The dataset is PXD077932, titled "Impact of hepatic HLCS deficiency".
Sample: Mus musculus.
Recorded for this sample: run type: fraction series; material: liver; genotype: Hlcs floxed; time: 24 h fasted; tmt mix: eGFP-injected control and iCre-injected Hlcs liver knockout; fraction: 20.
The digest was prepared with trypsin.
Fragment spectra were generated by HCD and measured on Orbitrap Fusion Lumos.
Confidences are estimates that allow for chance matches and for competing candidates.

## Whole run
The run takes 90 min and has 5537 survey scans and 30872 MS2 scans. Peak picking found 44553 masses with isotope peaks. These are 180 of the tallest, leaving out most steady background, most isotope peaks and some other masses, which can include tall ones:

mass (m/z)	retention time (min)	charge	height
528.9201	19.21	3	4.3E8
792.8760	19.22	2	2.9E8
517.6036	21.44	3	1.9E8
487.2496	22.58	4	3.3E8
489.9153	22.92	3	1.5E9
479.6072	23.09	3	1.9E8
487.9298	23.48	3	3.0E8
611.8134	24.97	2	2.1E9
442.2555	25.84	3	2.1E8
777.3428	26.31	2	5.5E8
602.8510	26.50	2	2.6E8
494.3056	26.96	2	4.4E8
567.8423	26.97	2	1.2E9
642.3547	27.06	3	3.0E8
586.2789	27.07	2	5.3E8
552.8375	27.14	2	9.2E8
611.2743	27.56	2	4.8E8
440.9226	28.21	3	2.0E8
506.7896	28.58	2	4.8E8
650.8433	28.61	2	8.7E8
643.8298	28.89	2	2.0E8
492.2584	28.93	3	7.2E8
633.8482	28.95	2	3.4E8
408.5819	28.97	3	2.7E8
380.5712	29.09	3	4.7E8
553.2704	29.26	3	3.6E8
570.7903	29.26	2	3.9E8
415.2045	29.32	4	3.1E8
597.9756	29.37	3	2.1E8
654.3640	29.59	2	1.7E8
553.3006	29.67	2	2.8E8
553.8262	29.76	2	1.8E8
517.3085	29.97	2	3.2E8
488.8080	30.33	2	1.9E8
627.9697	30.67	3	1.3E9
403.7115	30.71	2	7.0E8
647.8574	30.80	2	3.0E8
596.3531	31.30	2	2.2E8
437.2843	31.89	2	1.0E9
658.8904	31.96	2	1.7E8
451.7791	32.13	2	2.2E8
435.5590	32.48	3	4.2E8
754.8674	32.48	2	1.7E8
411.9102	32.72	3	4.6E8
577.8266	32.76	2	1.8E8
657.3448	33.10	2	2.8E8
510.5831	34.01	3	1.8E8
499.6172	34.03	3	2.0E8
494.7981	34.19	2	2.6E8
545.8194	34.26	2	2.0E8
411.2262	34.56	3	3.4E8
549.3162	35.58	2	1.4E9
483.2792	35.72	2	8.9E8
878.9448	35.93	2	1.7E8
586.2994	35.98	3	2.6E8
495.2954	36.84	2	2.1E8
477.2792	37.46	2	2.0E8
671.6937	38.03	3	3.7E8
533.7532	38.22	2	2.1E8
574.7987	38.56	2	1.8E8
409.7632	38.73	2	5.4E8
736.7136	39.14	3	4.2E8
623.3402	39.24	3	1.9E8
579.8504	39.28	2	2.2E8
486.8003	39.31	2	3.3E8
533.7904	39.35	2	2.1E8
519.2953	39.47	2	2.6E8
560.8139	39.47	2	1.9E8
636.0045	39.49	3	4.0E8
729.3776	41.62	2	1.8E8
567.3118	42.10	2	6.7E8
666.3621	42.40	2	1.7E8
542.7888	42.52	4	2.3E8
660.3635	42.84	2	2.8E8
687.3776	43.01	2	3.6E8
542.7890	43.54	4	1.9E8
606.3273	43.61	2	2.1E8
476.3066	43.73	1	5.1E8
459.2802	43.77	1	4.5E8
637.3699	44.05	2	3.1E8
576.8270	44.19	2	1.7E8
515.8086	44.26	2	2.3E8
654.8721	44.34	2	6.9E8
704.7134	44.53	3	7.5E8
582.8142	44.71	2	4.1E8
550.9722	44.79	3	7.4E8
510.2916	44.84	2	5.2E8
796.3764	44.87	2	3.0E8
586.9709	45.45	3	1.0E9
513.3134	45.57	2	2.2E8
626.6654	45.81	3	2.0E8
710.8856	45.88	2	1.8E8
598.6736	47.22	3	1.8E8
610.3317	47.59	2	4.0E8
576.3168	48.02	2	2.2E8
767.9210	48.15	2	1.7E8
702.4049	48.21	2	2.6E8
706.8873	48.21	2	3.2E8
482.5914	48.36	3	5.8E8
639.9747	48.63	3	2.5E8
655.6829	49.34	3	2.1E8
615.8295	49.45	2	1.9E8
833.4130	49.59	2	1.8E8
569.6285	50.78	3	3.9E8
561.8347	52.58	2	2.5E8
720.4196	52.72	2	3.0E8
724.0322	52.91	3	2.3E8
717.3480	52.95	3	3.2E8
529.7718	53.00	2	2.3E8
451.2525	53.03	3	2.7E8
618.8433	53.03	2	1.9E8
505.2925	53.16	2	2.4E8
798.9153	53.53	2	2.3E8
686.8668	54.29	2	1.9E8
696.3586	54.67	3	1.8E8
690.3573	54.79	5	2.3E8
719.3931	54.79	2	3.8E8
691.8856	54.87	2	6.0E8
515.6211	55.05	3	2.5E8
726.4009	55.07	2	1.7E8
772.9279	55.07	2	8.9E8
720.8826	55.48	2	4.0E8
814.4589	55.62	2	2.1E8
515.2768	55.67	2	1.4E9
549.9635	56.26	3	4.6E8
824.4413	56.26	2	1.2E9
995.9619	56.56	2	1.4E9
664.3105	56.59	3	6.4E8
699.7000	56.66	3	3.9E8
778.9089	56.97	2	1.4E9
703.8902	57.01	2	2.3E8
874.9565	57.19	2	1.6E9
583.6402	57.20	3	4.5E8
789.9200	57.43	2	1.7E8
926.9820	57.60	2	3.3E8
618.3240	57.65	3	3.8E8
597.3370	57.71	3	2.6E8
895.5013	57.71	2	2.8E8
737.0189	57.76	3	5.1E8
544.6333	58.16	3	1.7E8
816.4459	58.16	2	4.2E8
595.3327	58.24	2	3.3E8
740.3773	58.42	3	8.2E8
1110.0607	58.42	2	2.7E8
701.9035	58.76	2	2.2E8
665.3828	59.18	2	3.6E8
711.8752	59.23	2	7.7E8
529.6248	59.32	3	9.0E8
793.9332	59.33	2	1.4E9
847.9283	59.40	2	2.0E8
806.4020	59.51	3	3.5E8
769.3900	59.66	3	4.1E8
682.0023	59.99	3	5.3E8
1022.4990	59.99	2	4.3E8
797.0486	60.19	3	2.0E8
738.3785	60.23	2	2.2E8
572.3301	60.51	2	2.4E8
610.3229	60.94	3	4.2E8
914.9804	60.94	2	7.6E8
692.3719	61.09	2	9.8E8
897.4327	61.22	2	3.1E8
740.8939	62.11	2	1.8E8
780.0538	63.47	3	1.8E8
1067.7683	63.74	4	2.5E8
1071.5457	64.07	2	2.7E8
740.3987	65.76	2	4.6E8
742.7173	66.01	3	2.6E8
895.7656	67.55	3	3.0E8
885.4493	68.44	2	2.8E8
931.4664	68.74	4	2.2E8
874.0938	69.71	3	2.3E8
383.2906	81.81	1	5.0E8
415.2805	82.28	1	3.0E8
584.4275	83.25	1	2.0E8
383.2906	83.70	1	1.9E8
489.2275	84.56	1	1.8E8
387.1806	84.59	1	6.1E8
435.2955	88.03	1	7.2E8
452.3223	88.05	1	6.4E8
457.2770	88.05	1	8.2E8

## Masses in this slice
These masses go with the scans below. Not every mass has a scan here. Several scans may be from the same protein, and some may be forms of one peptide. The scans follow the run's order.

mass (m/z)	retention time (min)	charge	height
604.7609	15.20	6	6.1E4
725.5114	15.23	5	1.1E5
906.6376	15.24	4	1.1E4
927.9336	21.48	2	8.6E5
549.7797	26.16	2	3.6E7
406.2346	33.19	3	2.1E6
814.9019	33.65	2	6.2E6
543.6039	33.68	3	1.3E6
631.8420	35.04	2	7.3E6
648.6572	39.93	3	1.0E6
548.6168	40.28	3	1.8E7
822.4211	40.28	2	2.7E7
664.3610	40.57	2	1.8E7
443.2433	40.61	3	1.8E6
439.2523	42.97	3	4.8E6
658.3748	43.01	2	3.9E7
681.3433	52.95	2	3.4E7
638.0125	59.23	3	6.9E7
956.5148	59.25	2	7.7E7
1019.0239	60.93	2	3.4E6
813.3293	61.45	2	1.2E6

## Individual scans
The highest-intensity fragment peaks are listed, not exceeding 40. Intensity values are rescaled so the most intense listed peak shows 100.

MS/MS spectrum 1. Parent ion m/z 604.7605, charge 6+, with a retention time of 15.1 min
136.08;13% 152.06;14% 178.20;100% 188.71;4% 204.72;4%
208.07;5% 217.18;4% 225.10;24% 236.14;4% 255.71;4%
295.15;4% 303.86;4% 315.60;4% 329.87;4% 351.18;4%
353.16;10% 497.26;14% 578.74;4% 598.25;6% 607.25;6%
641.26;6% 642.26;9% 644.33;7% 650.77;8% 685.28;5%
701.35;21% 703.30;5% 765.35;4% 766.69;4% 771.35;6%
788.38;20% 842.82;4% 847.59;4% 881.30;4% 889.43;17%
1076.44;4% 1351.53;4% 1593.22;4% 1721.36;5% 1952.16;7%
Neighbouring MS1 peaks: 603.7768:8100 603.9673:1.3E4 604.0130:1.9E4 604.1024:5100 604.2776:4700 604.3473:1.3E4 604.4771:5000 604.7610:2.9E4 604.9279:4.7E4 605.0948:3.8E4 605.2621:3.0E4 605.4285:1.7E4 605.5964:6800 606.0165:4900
Fragment annotation: 497.26 (y4), 644.33 (y5), 701.35 (y6), 351.18 (y6++), 788.38 (y7), 889.43 (y8), 765.35 (y15++), 225.10 (b2), 353.16 (b3), 578.74 (b11++), 607.25 (b12++), 650.77 (b13++), 295.15 (y2-NH3), 771.35 (y7-NH3), 598.25 (b12-H2O++), 685.28 (b14-H2O++), 136.08 (imm. Y)
Peptide call: SHQSSYGQHGSGSSQSSGYGQHGSSSGQTSGFGQHR
Probability: 0.90
From: Filaggrin-2 (FLG2, Q5D862, Homo sapiens), a common contaminant

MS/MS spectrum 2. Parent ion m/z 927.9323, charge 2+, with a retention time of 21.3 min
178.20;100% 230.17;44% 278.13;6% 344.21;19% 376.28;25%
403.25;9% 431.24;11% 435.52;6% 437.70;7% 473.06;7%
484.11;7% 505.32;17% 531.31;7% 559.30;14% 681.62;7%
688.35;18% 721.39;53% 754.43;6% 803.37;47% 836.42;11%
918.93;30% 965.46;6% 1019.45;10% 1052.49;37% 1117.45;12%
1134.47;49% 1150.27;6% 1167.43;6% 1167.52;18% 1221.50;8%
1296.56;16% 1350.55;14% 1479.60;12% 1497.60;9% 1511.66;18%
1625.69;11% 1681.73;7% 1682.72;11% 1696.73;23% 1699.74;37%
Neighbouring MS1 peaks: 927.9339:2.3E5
Fragment annotation: 376.28 (y1), 505.32 (y2), 721.39 (y4), 836.42 (y5), 965.46 (y6), 1052.49 (y7), 1167.52 (y8), 1296.56 (y9), 1511.66 (y11), 344.21 (b1), 431.24 (b2), 559.30 (b3), 688.35 (b4), 803.37 (b5), 1019.45 (b7), 1134.47 (b8), 1221.50 (b9), 1350.55 (b10), 1479.60 (b11), 1117.45 (b8-NH3), 403.25 (a2), 531.31 (a3), 918.93 (precursor-H2O++), 230.17 (tag ion)
Peptide call: (+229.16)-NSQEDSEDSEEK(+229.16)
Probability: 0.99
From: Nuclear ubiquitous casein and cyclin-dependent kinase substrate 1 (Nucks1, Q80XU3)

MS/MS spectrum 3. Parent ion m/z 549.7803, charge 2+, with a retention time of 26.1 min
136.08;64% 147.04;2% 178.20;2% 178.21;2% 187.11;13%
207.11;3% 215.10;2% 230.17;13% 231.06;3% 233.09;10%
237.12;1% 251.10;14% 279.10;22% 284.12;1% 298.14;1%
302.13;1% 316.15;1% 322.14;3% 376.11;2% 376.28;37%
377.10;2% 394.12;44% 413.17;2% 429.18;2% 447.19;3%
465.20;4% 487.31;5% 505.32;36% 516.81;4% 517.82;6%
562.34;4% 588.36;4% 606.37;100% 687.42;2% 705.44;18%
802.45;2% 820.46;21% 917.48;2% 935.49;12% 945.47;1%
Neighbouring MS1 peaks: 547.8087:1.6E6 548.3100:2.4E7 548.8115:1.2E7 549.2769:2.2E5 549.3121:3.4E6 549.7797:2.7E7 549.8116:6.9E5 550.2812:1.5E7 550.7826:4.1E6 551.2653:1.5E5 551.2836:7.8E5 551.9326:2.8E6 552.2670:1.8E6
Fragment annotation: 376.28 (y1), 505.32 (y2), 606.37 (y3), 705.44 (y4), 820.46 (y5), 935.49 (y6), 279.10 (b2), 394.12 (b3), 487.31 (y2-H2O), 588.36 (y3-H2O), 687.42 (y4-H2O), 802.45 (y5-H2O), 917.48 (y6-H2O), 376.11 (b3-H2O), 251.10 (a2), 187.11 (internal DV-CO), 215.10 (internal DV), 231.06 (internal DD), 298.14 (internal DVT-H2O), 316.15 (internal DVT), 136.08 (imm. Y), 230.17 (tag ion)
Peptide call: YDDVTEK(+229.16)
Probability: 0.99
From: B-cell receptor-associated protein 31 (Bcap31, Q61335)

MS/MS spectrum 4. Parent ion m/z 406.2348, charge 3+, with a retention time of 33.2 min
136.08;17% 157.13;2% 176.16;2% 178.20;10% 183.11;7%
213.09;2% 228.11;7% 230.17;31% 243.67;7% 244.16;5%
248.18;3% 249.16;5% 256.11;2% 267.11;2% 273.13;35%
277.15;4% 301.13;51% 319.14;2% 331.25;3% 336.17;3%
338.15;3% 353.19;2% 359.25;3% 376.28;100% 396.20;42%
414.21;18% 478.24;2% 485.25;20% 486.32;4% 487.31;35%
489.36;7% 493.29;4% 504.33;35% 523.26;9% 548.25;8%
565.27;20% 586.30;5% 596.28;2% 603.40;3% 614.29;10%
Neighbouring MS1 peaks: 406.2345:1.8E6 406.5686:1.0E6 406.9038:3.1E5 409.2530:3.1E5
Fragment annotation: 376.28 (y1), 504.33 (y2), 603.40 (y3), 301.13 (b2), 414.21 (b3), 485.25 (b4), 614.29 (b5), 359.25 (y1-NH3), 486.32 (y2-H2O), 487.31 (y2-NH3), 244.16 (y2-NH3++), 396.20 (b3-H2O), 596.28 (b5-H2O), 273.13 (a2), 586.30 (a5), 249.16 (internal YL-CO), 277.15 (internal YL), 136.08 (imm. Y), 230.17 (tag ion)
Peptide call: HYLAEVQK(+229.16)
Probability: 0.99
From: Choline/ethanolamine kinase (Chkb, O55229)

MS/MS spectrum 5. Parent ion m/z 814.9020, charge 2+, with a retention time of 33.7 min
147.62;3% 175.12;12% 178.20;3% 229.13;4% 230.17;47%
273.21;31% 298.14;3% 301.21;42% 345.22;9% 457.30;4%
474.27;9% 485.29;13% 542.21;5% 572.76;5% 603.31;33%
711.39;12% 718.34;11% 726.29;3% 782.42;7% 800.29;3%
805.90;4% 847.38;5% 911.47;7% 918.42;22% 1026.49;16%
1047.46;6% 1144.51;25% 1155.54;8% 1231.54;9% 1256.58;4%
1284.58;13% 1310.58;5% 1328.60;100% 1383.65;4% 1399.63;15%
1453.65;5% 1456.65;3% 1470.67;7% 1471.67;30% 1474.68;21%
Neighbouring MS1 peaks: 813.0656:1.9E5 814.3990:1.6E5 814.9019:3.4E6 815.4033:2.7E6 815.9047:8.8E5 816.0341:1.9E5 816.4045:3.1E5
Fragment annotation: 175.12 (y1), 345.22 (y3), 474.27 (y4), 603.31 (y5), 718.34 (y6), 847.38 (y7), 918.42 (y8), 1047.46 (y9), 1144.51 (y10), 572.76 (y10++), 1231.54 (y11), 1328.60 (y12), 301.21 (b1), 485.29 (b3), 711.39 (b5), 782.42 (b6), 911.47 (b7), 1026.49 (b8), 1155.54 (b9), 1284.58 (b10), 1383.65 (b11), 229.13 (y2-NH3), 1310.58 (y12-H2O), 273.21 (a1), 457.30 (a3), 1256.58 (a10), 805.90 (precursor-H2O++), 298.14 (internal PEA), 542.21 (internal PEAED), 230.17 (tag ion)
Peptide call: (+229.16)-APSPEAEDEEVAR
Probability: 0.99
From: Retinol dehydrogenase 13 (Rdh13, Q8CEE7)

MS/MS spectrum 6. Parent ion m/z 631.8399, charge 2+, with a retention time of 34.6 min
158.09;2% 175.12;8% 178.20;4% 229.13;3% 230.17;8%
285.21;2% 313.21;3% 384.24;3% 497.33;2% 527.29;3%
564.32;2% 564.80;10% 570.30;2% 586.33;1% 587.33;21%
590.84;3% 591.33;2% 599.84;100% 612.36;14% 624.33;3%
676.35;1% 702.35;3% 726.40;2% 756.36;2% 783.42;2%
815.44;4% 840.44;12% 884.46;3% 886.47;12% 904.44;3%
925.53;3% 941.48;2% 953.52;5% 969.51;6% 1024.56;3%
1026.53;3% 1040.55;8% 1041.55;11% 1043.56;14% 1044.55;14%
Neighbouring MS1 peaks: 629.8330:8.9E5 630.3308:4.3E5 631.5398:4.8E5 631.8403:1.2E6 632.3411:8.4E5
Fragment annotation: 175.12 (y1), 587.33 (y6), 702.35 (y7), 815.44 (y8), 886.47 (y9), 676.35 (b4), 904.44 (b7), 158.09 (y1-NH3), 229.13 (y2-NH3), 570.30 (y6-NH3), 384.24 (b2-CH4SO), 497.33 (b3-CH4SO), 612.36 (b4-CH4SO), 726.40 (b5-CH4SO), 783.42 (b6-CH4SO), 840.44 (b7-CH4SO), 953.52 (b8-CH4SO), 1024.56 (b9-CH4SO), 599.84 (precursor-CH4SO++), 230.17 (tag ion)
Peptide call: (+229.16)-M(+15.99)ALDNGGLAR
Probability: 0.99
From: Inter alpha-trypsin inhibitor, heavy chain 4 (Itih4, A6X935)

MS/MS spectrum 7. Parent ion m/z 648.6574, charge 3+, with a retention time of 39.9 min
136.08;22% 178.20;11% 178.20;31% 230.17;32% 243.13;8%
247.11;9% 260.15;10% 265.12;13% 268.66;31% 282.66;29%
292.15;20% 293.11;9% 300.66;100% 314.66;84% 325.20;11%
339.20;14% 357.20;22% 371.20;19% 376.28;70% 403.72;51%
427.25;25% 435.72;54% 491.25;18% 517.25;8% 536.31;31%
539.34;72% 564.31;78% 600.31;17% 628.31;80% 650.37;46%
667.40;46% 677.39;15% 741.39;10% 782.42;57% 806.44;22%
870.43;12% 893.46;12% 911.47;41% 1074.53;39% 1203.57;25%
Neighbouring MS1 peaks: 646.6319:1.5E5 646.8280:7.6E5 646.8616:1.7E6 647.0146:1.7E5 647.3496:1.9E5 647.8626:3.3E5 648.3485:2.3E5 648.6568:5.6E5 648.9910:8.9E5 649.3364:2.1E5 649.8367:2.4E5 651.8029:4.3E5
Fragment annotation: 376.28 (y1), 539.34 (y2), 667.40 (y3), 782.42 (y4), 911.47 (y5), 1074.53 (y6), 1203.57 (y7), 491.25 (b2), 628.31 (b3), 314.66 (b3++), 741.39 (b4), 371.20 (b4++), 870.43 (b5), 435.72 (b5++), 517.25 (b6++), 650.37 (y3-NH3), 893.46 (y5-H2O), 427.25 (b2-CH4SO), 564.31 (b3-CH4SO), 677.39 (b4-CH4SO), 806.44 (b5-CH4SO), 600.31 (a3), 243.13 (internal LE), 265.12 (internal EY-CO), 293.11 (internal EY), 136.08 (imm. Y), 230.17 (tag ion)
Peptide call: (+229.16)-M(+15.99)NHLEYEDQYK(+229.16)
Probability: 0.99
From: Double-strand-break repair protein rad21 homolog (Rad21, Q61550)

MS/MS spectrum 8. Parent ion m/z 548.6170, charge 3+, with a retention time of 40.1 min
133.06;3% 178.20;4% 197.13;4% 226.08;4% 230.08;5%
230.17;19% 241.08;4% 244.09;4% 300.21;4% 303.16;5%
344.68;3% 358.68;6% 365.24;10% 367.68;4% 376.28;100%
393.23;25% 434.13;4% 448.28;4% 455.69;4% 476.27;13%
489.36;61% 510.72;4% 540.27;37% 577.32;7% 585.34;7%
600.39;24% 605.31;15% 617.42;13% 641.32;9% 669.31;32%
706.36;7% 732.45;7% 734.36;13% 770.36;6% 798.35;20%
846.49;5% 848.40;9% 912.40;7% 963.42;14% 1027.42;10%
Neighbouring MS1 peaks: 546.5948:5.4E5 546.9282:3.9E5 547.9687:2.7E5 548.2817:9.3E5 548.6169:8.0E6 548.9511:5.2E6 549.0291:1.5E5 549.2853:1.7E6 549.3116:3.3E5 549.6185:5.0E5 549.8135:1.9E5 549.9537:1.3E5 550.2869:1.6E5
Fragment annotation: 376.28 (y1), 489.36 (y2), 617.42 (y3), 732.45 (y4), 846.49 (y5), 393.23 (b1), 540.27 (b2), 669.31 (b3), 798.35 (b4), 912.40 (b5), 1027.42 (b6), 600.39 (y3-NH3), 476.27 (b2-CH4SO), 605.31 (b3-CH4SO), 734.36 (b4-CH4SO), 848.40 (b5-CH4SO), 963.42 (b6-CH4SO), 365.24 (a1), 641.32 (a3), 770.36 (a4), 226.08 (internal EN-H2O), 230.08 (internal ND), 244.09 (internal EN), 230.17 (tag ion)
Peptide call: (+229.16)-YM(+15.99)EENDQLK(+229.16)
Probability: 0.99
From: B-cell receptor-associated protein 31 (Bcap31, Q61335)

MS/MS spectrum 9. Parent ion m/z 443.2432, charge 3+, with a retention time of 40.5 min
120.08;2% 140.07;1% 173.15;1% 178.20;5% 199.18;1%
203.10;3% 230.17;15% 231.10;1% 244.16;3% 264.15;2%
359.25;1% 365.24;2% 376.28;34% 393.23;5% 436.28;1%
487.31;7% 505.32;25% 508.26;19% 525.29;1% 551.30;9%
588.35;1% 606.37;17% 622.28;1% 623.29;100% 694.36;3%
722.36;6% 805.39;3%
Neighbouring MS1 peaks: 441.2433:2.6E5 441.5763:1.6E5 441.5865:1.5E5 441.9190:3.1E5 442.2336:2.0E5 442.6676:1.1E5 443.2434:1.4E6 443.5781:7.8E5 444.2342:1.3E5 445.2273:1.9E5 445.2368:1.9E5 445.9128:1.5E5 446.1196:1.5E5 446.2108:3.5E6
Against scan 3, this peptide measures about 229.16 Da heavier. Shared peaks include that scan's y1, y2 and y3. Shifted by that mass: scan 3's b2 to 508.26, b3 to 623.29.
Fragment annotation: 376.28 (y1), 505.32 (y2), 606.37 (y3), 393.23 (b1), 508.26 (b2), 623.29 (b3), 722.36 (b4), 359.25 (y1-NH3), 487.31 (y2-H2O), 244.16 (y2-H2O++), 588.35 (y3-H2O), 805.39 (b5-H2O), 365.24 (a1), 694.36 (a4), 203.10 (internal TE-CO), 231.10 (internal TE), 230.17 (tag ion)
Peptide call: (+229.16)-YDDVTEK(+229.16)
Probability: 0.99
From: B-cell receptor-associated protein 31 (Bcap31, Q61335)

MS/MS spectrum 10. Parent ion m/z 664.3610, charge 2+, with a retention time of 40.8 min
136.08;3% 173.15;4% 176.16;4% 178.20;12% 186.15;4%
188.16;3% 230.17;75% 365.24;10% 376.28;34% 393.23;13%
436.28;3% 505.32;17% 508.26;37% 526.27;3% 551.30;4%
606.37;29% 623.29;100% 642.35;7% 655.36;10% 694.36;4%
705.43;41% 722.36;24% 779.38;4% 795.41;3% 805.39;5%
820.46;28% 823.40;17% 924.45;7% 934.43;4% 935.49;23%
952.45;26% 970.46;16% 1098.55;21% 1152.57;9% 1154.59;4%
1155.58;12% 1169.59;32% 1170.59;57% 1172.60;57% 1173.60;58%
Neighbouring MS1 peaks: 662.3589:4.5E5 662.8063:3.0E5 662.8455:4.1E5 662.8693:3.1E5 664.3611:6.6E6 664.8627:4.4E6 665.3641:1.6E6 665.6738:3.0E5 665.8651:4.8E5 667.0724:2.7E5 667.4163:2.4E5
Same neutral mass as scan 9, at another charge and at about the same time. Recurring here: that scan's b1, b2, b3, b4, y1, y2 and y3.
Fragment annotation: 376.28 (y1), 505.32 (y2), 606.37 (y3), 705.43 (y4), 820.46 (y5), 935.49 (y6), 393.23 (b1), 508.26 (b2), 623.29 (b3), 722.36 (b4), 823.40 (b5), 952.45 (b6), 805.39 (b5-H2O), 934.43 (b6-H2O), 365.24 (a1), 694.36 (a4), 795.41 (a5), 924.45 (a6), 655.36 (precursor-H2O++), 136.08 (imm. Y), 230.17 (tag ion)
Peptide call: (+229.16)-YDDVTEK(+229.16)
Probability: 0.99
From: B-cell receptor-associated protein 31 (Bcap31, Q61335)

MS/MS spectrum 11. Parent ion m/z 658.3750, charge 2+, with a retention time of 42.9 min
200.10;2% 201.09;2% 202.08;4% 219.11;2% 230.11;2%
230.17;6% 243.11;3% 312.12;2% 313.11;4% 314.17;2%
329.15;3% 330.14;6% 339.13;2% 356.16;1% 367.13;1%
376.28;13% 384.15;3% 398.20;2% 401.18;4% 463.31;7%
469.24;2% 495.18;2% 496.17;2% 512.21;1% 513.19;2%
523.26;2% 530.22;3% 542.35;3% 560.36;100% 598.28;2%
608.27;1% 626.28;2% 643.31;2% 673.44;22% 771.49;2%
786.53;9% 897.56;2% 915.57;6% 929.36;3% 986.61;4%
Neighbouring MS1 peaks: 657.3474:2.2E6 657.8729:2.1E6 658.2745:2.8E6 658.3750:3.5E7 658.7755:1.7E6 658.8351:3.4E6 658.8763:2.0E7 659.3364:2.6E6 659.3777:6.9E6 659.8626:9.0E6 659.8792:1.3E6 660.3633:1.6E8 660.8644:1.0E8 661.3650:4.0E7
Fragment annotation: 376.28 (y1), 463.31 (y2), 560.36 (y3), 673.44 (y4), 786.53 (y5), 915.57 (y6), 986.61 (y7), 202.08 (b2), 330.14 (b3), 401.18 (b4), 530.22 (b5), 643.31 (b6), 542.35 (y3-H2O), 897.56 (y6-H2O), 313.11 (b3-NH3), 384.15 (b4-NH3), 512.21 (b5-H2O), 513.19 (b5-NH3), 626.28 (b6-NH3), 200.10 (internal QA), 201.09 (internal AE), 243.11 (internal NQ), 314.17 (internal AEL), 329.15 (internal QAE), 230.17 (tag ion)
Peptide call: SNQAELLPSK(+229.16)
Probability: 0.99
From: Inter alpha-trypsin inhibitor, heavy chain 4 (Itih4, A6X935)

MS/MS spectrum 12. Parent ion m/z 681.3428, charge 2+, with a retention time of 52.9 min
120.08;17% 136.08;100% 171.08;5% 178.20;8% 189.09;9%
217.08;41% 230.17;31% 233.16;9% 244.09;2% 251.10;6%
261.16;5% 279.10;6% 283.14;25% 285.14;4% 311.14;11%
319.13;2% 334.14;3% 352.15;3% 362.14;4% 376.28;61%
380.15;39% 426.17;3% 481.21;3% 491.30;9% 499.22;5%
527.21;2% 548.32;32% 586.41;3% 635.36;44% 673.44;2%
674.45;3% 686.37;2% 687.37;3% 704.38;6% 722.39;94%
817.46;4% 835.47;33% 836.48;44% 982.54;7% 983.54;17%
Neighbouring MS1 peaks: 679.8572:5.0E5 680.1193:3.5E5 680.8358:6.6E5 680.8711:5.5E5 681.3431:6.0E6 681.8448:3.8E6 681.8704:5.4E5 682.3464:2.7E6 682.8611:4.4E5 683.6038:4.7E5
Fragment annotation: 376.28 (y1), 491.30 (y2), 548.32 (y3), 635.36 (y4), 722.39 (y5), 835.47 (y6), 982.54 (y7), 217.08 (b2), 380.15 (b3), 527.21 (b4), 704.38 (y5-H2O), 817.46 (y6-H2O), 362.14 (b3-H2O), 189.09 (a2), 352.15 (a3), 499.22 (a4), 233.16 (internal FL-CO), 251.10 (internal DY-CO), 261.16 (internal FL), 279.10 (internal DY), 283.14 (internal YF-CO), 311.14 (internal YF), 426.17 (internal DYF), 120.08 (imm. F), 136.08 (imm. Y), 230.17 (tag ion)
Peptide call: TDYFLSSGDK(+229.16)
Probability: 0.99
From: Phytanoyl-CoA dioxygenase domain-containing protein 1 (Phyhd1, Q9DB26)

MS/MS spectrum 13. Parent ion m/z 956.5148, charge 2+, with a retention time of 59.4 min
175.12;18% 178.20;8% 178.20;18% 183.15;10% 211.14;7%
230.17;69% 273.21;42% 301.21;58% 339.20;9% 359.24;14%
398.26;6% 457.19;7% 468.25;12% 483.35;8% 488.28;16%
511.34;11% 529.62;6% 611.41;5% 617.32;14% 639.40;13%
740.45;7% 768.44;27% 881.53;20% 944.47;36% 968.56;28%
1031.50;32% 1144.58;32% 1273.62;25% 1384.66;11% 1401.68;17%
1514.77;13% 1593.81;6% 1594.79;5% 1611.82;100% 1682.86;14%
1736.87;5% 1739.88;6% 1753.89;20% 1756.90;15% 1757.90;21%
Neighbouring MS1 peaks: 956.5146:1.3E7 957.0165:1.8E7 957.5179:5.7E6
Fragment annotation: 175.12 (y1), 359.24 (y3), 488.28 (y4), 617.32 (y5), 944.47 (y8), 1031.50 (y9), 1144.58 (y10), 1273.62 (y11), 1401.68 (y12), 1514.77 (y13), 1611.82 (y14), 301.21 (b1), 398.26 (b2), 511.34 (b3), 639.40 (b4), 768.44 (b5), 881.53 (b6), 968.56 (b7), 1384.66 (y12-NH3), 1593.81 (y14-H2O), 1594.79 (y14-NH3), 273.21 (a1), 483.35 (a3), 611.41 (a4), 740.45 (a5), 183.15 (internal PL-CO), 211.14 (internal PL), 339.20 (internal PLQ), 457.19 (internal PTEE), 468.25 (internal PLQE), 230.17 (tag ion)
Peptide call: (+229.16)-APLQELSPTEEEALR
Probability: 0.99
From: 4-hydroxy-2-oxoglutarate aldolase, mitochondrial (Hoga1, Q9DCU9)

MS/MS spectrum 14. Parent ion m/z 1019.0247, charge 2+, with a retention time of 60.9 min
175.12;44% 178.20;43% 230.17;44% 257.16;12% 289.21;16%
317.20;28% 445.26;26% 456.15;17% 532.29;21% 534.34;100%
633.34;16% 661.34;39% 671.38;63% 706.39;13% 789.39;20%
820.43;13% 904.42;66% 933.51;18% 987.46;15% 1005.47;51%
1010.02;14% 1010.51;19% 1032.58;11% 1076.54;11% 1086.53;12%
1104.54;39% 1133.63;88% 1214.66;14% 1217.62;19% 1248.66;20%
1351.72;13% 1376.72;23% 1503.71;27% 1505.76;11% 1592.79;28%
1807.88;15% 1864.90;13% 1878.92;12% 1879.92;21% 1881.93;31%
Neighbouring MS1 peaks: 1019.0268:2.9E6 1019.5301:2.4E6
Fragment annotation: 175.12 (y1), 534.34 (y4), 706.39 (y6), 820.43 (y7), 933.51 (y8), 1032.58 (y9), 1133.63 (y10), 1248.66 (y11), 1376.72 (y12), 1505.76 (y13), 1592.79 (y14), 317.20 (b1), 445.26 (b2), 532.29 (b3), 661.34 (b4), 789.39 (b5), 904.42 (b6), 1005.47 (b7), 1104.54 (b8), 1217.62 (b9), 1503.71 (b12), 257.16 (y2-NH3), 987.46 (b7-H2O), 1086.53 (b8-H2O), 289.21 (a1), 633.34 (a4), 1076.54 (a8), 1010.02 (precursor-H2O++), 1010.51 (precursor-NH3++), 230.17 (tag ion)
Peptide call: (+229.16)-SQSEQDTVLNGDFIVR
Probability: 0.99
From: Inter alpha-trypsin inhibitor, heavy chain 4 (Itih4, A6X935)

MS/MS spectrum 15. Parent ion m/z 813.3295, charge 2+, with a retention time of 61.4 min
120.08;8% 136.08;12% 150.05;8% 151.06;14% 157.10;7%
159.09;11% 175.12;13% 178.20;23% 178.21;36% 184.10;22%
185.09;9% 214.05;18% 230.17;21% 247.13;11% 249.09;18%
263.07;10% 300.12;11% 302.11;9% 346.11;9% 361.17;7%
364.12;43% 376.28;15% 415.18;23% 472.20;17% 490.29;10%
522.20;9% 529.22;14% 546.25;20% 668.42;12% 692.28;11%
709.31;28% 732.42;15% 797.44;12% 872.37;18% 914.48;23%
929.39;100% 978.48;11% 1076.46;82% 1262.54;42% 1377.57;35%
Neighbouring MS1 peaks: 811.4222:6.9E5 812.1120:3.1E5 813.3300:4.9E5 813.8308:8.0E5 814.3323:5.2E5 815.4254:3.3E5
Fragment annotation: 175.12 (y1), 546.25 (y5), 709.31 (y6), 872.37 (y7), 929.39 (y8), 1076.46 (y9), 1262.54 (y10), 1377.57 (y11), 249.09 (b2), 364.12 (b3), 415.18 (y3-NH3), 472.20 (y4-NH3), 529.22 (y5-NH3), 692.28 (y6-NH3), 185.09 (b2-CH4SO), 300.12 (b3-CH4SO), 346.11 (b3-H2O), 263.07 (internal M(+15.99)D), 302.11 (internal DW), 120.08 (imm. F), 136.08 (imm. Y), 159.09 (imm. W)
Peptide call: TM(+15.99)DWFGYYGGPC(+57.02)R
Probability: 0.99
From: 4-hydroxy-2-oxoglutarate aldolase, mitochondrial (Hoga1, Q9DCU9)

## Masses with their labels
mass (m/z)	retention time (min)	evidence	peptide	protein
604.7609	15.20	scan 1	SHQSSYGQHGSGSSQSSGYGQHGSSSGQTSGFGQHR	FLG2 of Homo sapiens, a contaminant
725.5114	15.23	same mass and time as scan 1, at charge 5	SHQSSYGQHGSGSSQSSGYGQHGSSSGQTSGFGQHR	FLG2 of Homo sapiens, a contaminant
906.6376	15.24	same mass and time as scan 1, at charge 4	SHQSSYGQHGSGSSQSSGYGQHGSSSGQTSGFGQHR	FLG2 of Homo sapiens, a contaminant
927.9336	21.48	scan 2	(+229.16)-NSQEDSEDSEEK(+229.16)	Nucks1
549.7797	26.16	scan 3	YDDVTEK(+229.16)	Bcap31
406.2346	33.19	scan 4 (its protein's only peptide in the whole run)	HYLAEVQK(+229.16)	Chkb (rests on one peptide)
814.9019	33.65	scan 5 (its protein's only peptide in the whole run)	(+229.16)-APSPEAEDEEVAR	Rdh13 (rests on one peptide)
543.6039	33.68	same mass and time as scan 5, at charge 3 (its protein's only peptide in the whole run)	(+229.16)-APSPEAEDEEVAR	Rdh13 (rests on one peptide)
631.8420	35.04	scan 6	(+229.16)-M(+15.99)ALDNGGLAR	Itih4
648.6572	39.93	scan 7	(+229.16)-M(+15.99)NHLEYEDQYK(+229.16)	Rad21
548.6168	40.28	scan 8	(+229.16)-YM(+15.99)EENDQLK(+229.16)	Bcap31
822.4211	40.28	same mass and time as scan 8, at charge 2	(+229.16)-YM(+15.99)EENDQLK(+229.16)	Bcap31
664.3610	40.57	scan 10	(+229.16)-YDDVTEK(+229.16)	Bcap31
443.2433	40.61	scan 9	(+229.16)-YDDVTEK(+229.16)	Bcap31
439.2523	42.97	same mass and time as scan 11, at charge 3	SNQAELLPSK(+229.16)	Itih4
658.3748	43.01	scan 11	SNQAELLPSK(+229.16)	Itih4
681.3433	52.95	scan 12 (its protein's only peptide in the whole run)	TDYFLSSGDK(+229.16)	Phyhd1 (rests on one peptide)
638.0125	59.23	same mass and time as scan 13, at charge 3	(+229.16)-APLQELSPTEEEALR	Hoga1
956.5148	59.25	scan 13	(+229.16)-APLQELSPTEEEALR	Hoga1
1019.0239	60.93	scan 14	(+229.16)-SQSEQDTVLNGDFIVR	Itih4
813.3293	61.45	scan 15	TM(+15.99)DWFGYYGGPC(+57.02)R	Hoga1

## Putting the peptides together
- Scans 3, 8, 9 and 10: 2 peptides of B-cell receptor-associated protein 31 (Bcap31, Q61335). These scans cover residues 73-79 and 150-158 of its 245 residues.
- Scans 6, 11 and 14: 3 peptides of Inter alpha-trypsin inhibitor, heavy chain 4 (Itih4, A6X935). These scans cover residues 225-240, 366-375 and 429-438 of its 942 residues.
- Scans 13 and 15: 2 peptides of 4-hydroxy-2-oxoglutarate aldolase, mitochondrial (Hoga1, Q9DCU9). These scans cover residues 285-312 of its 321 residues.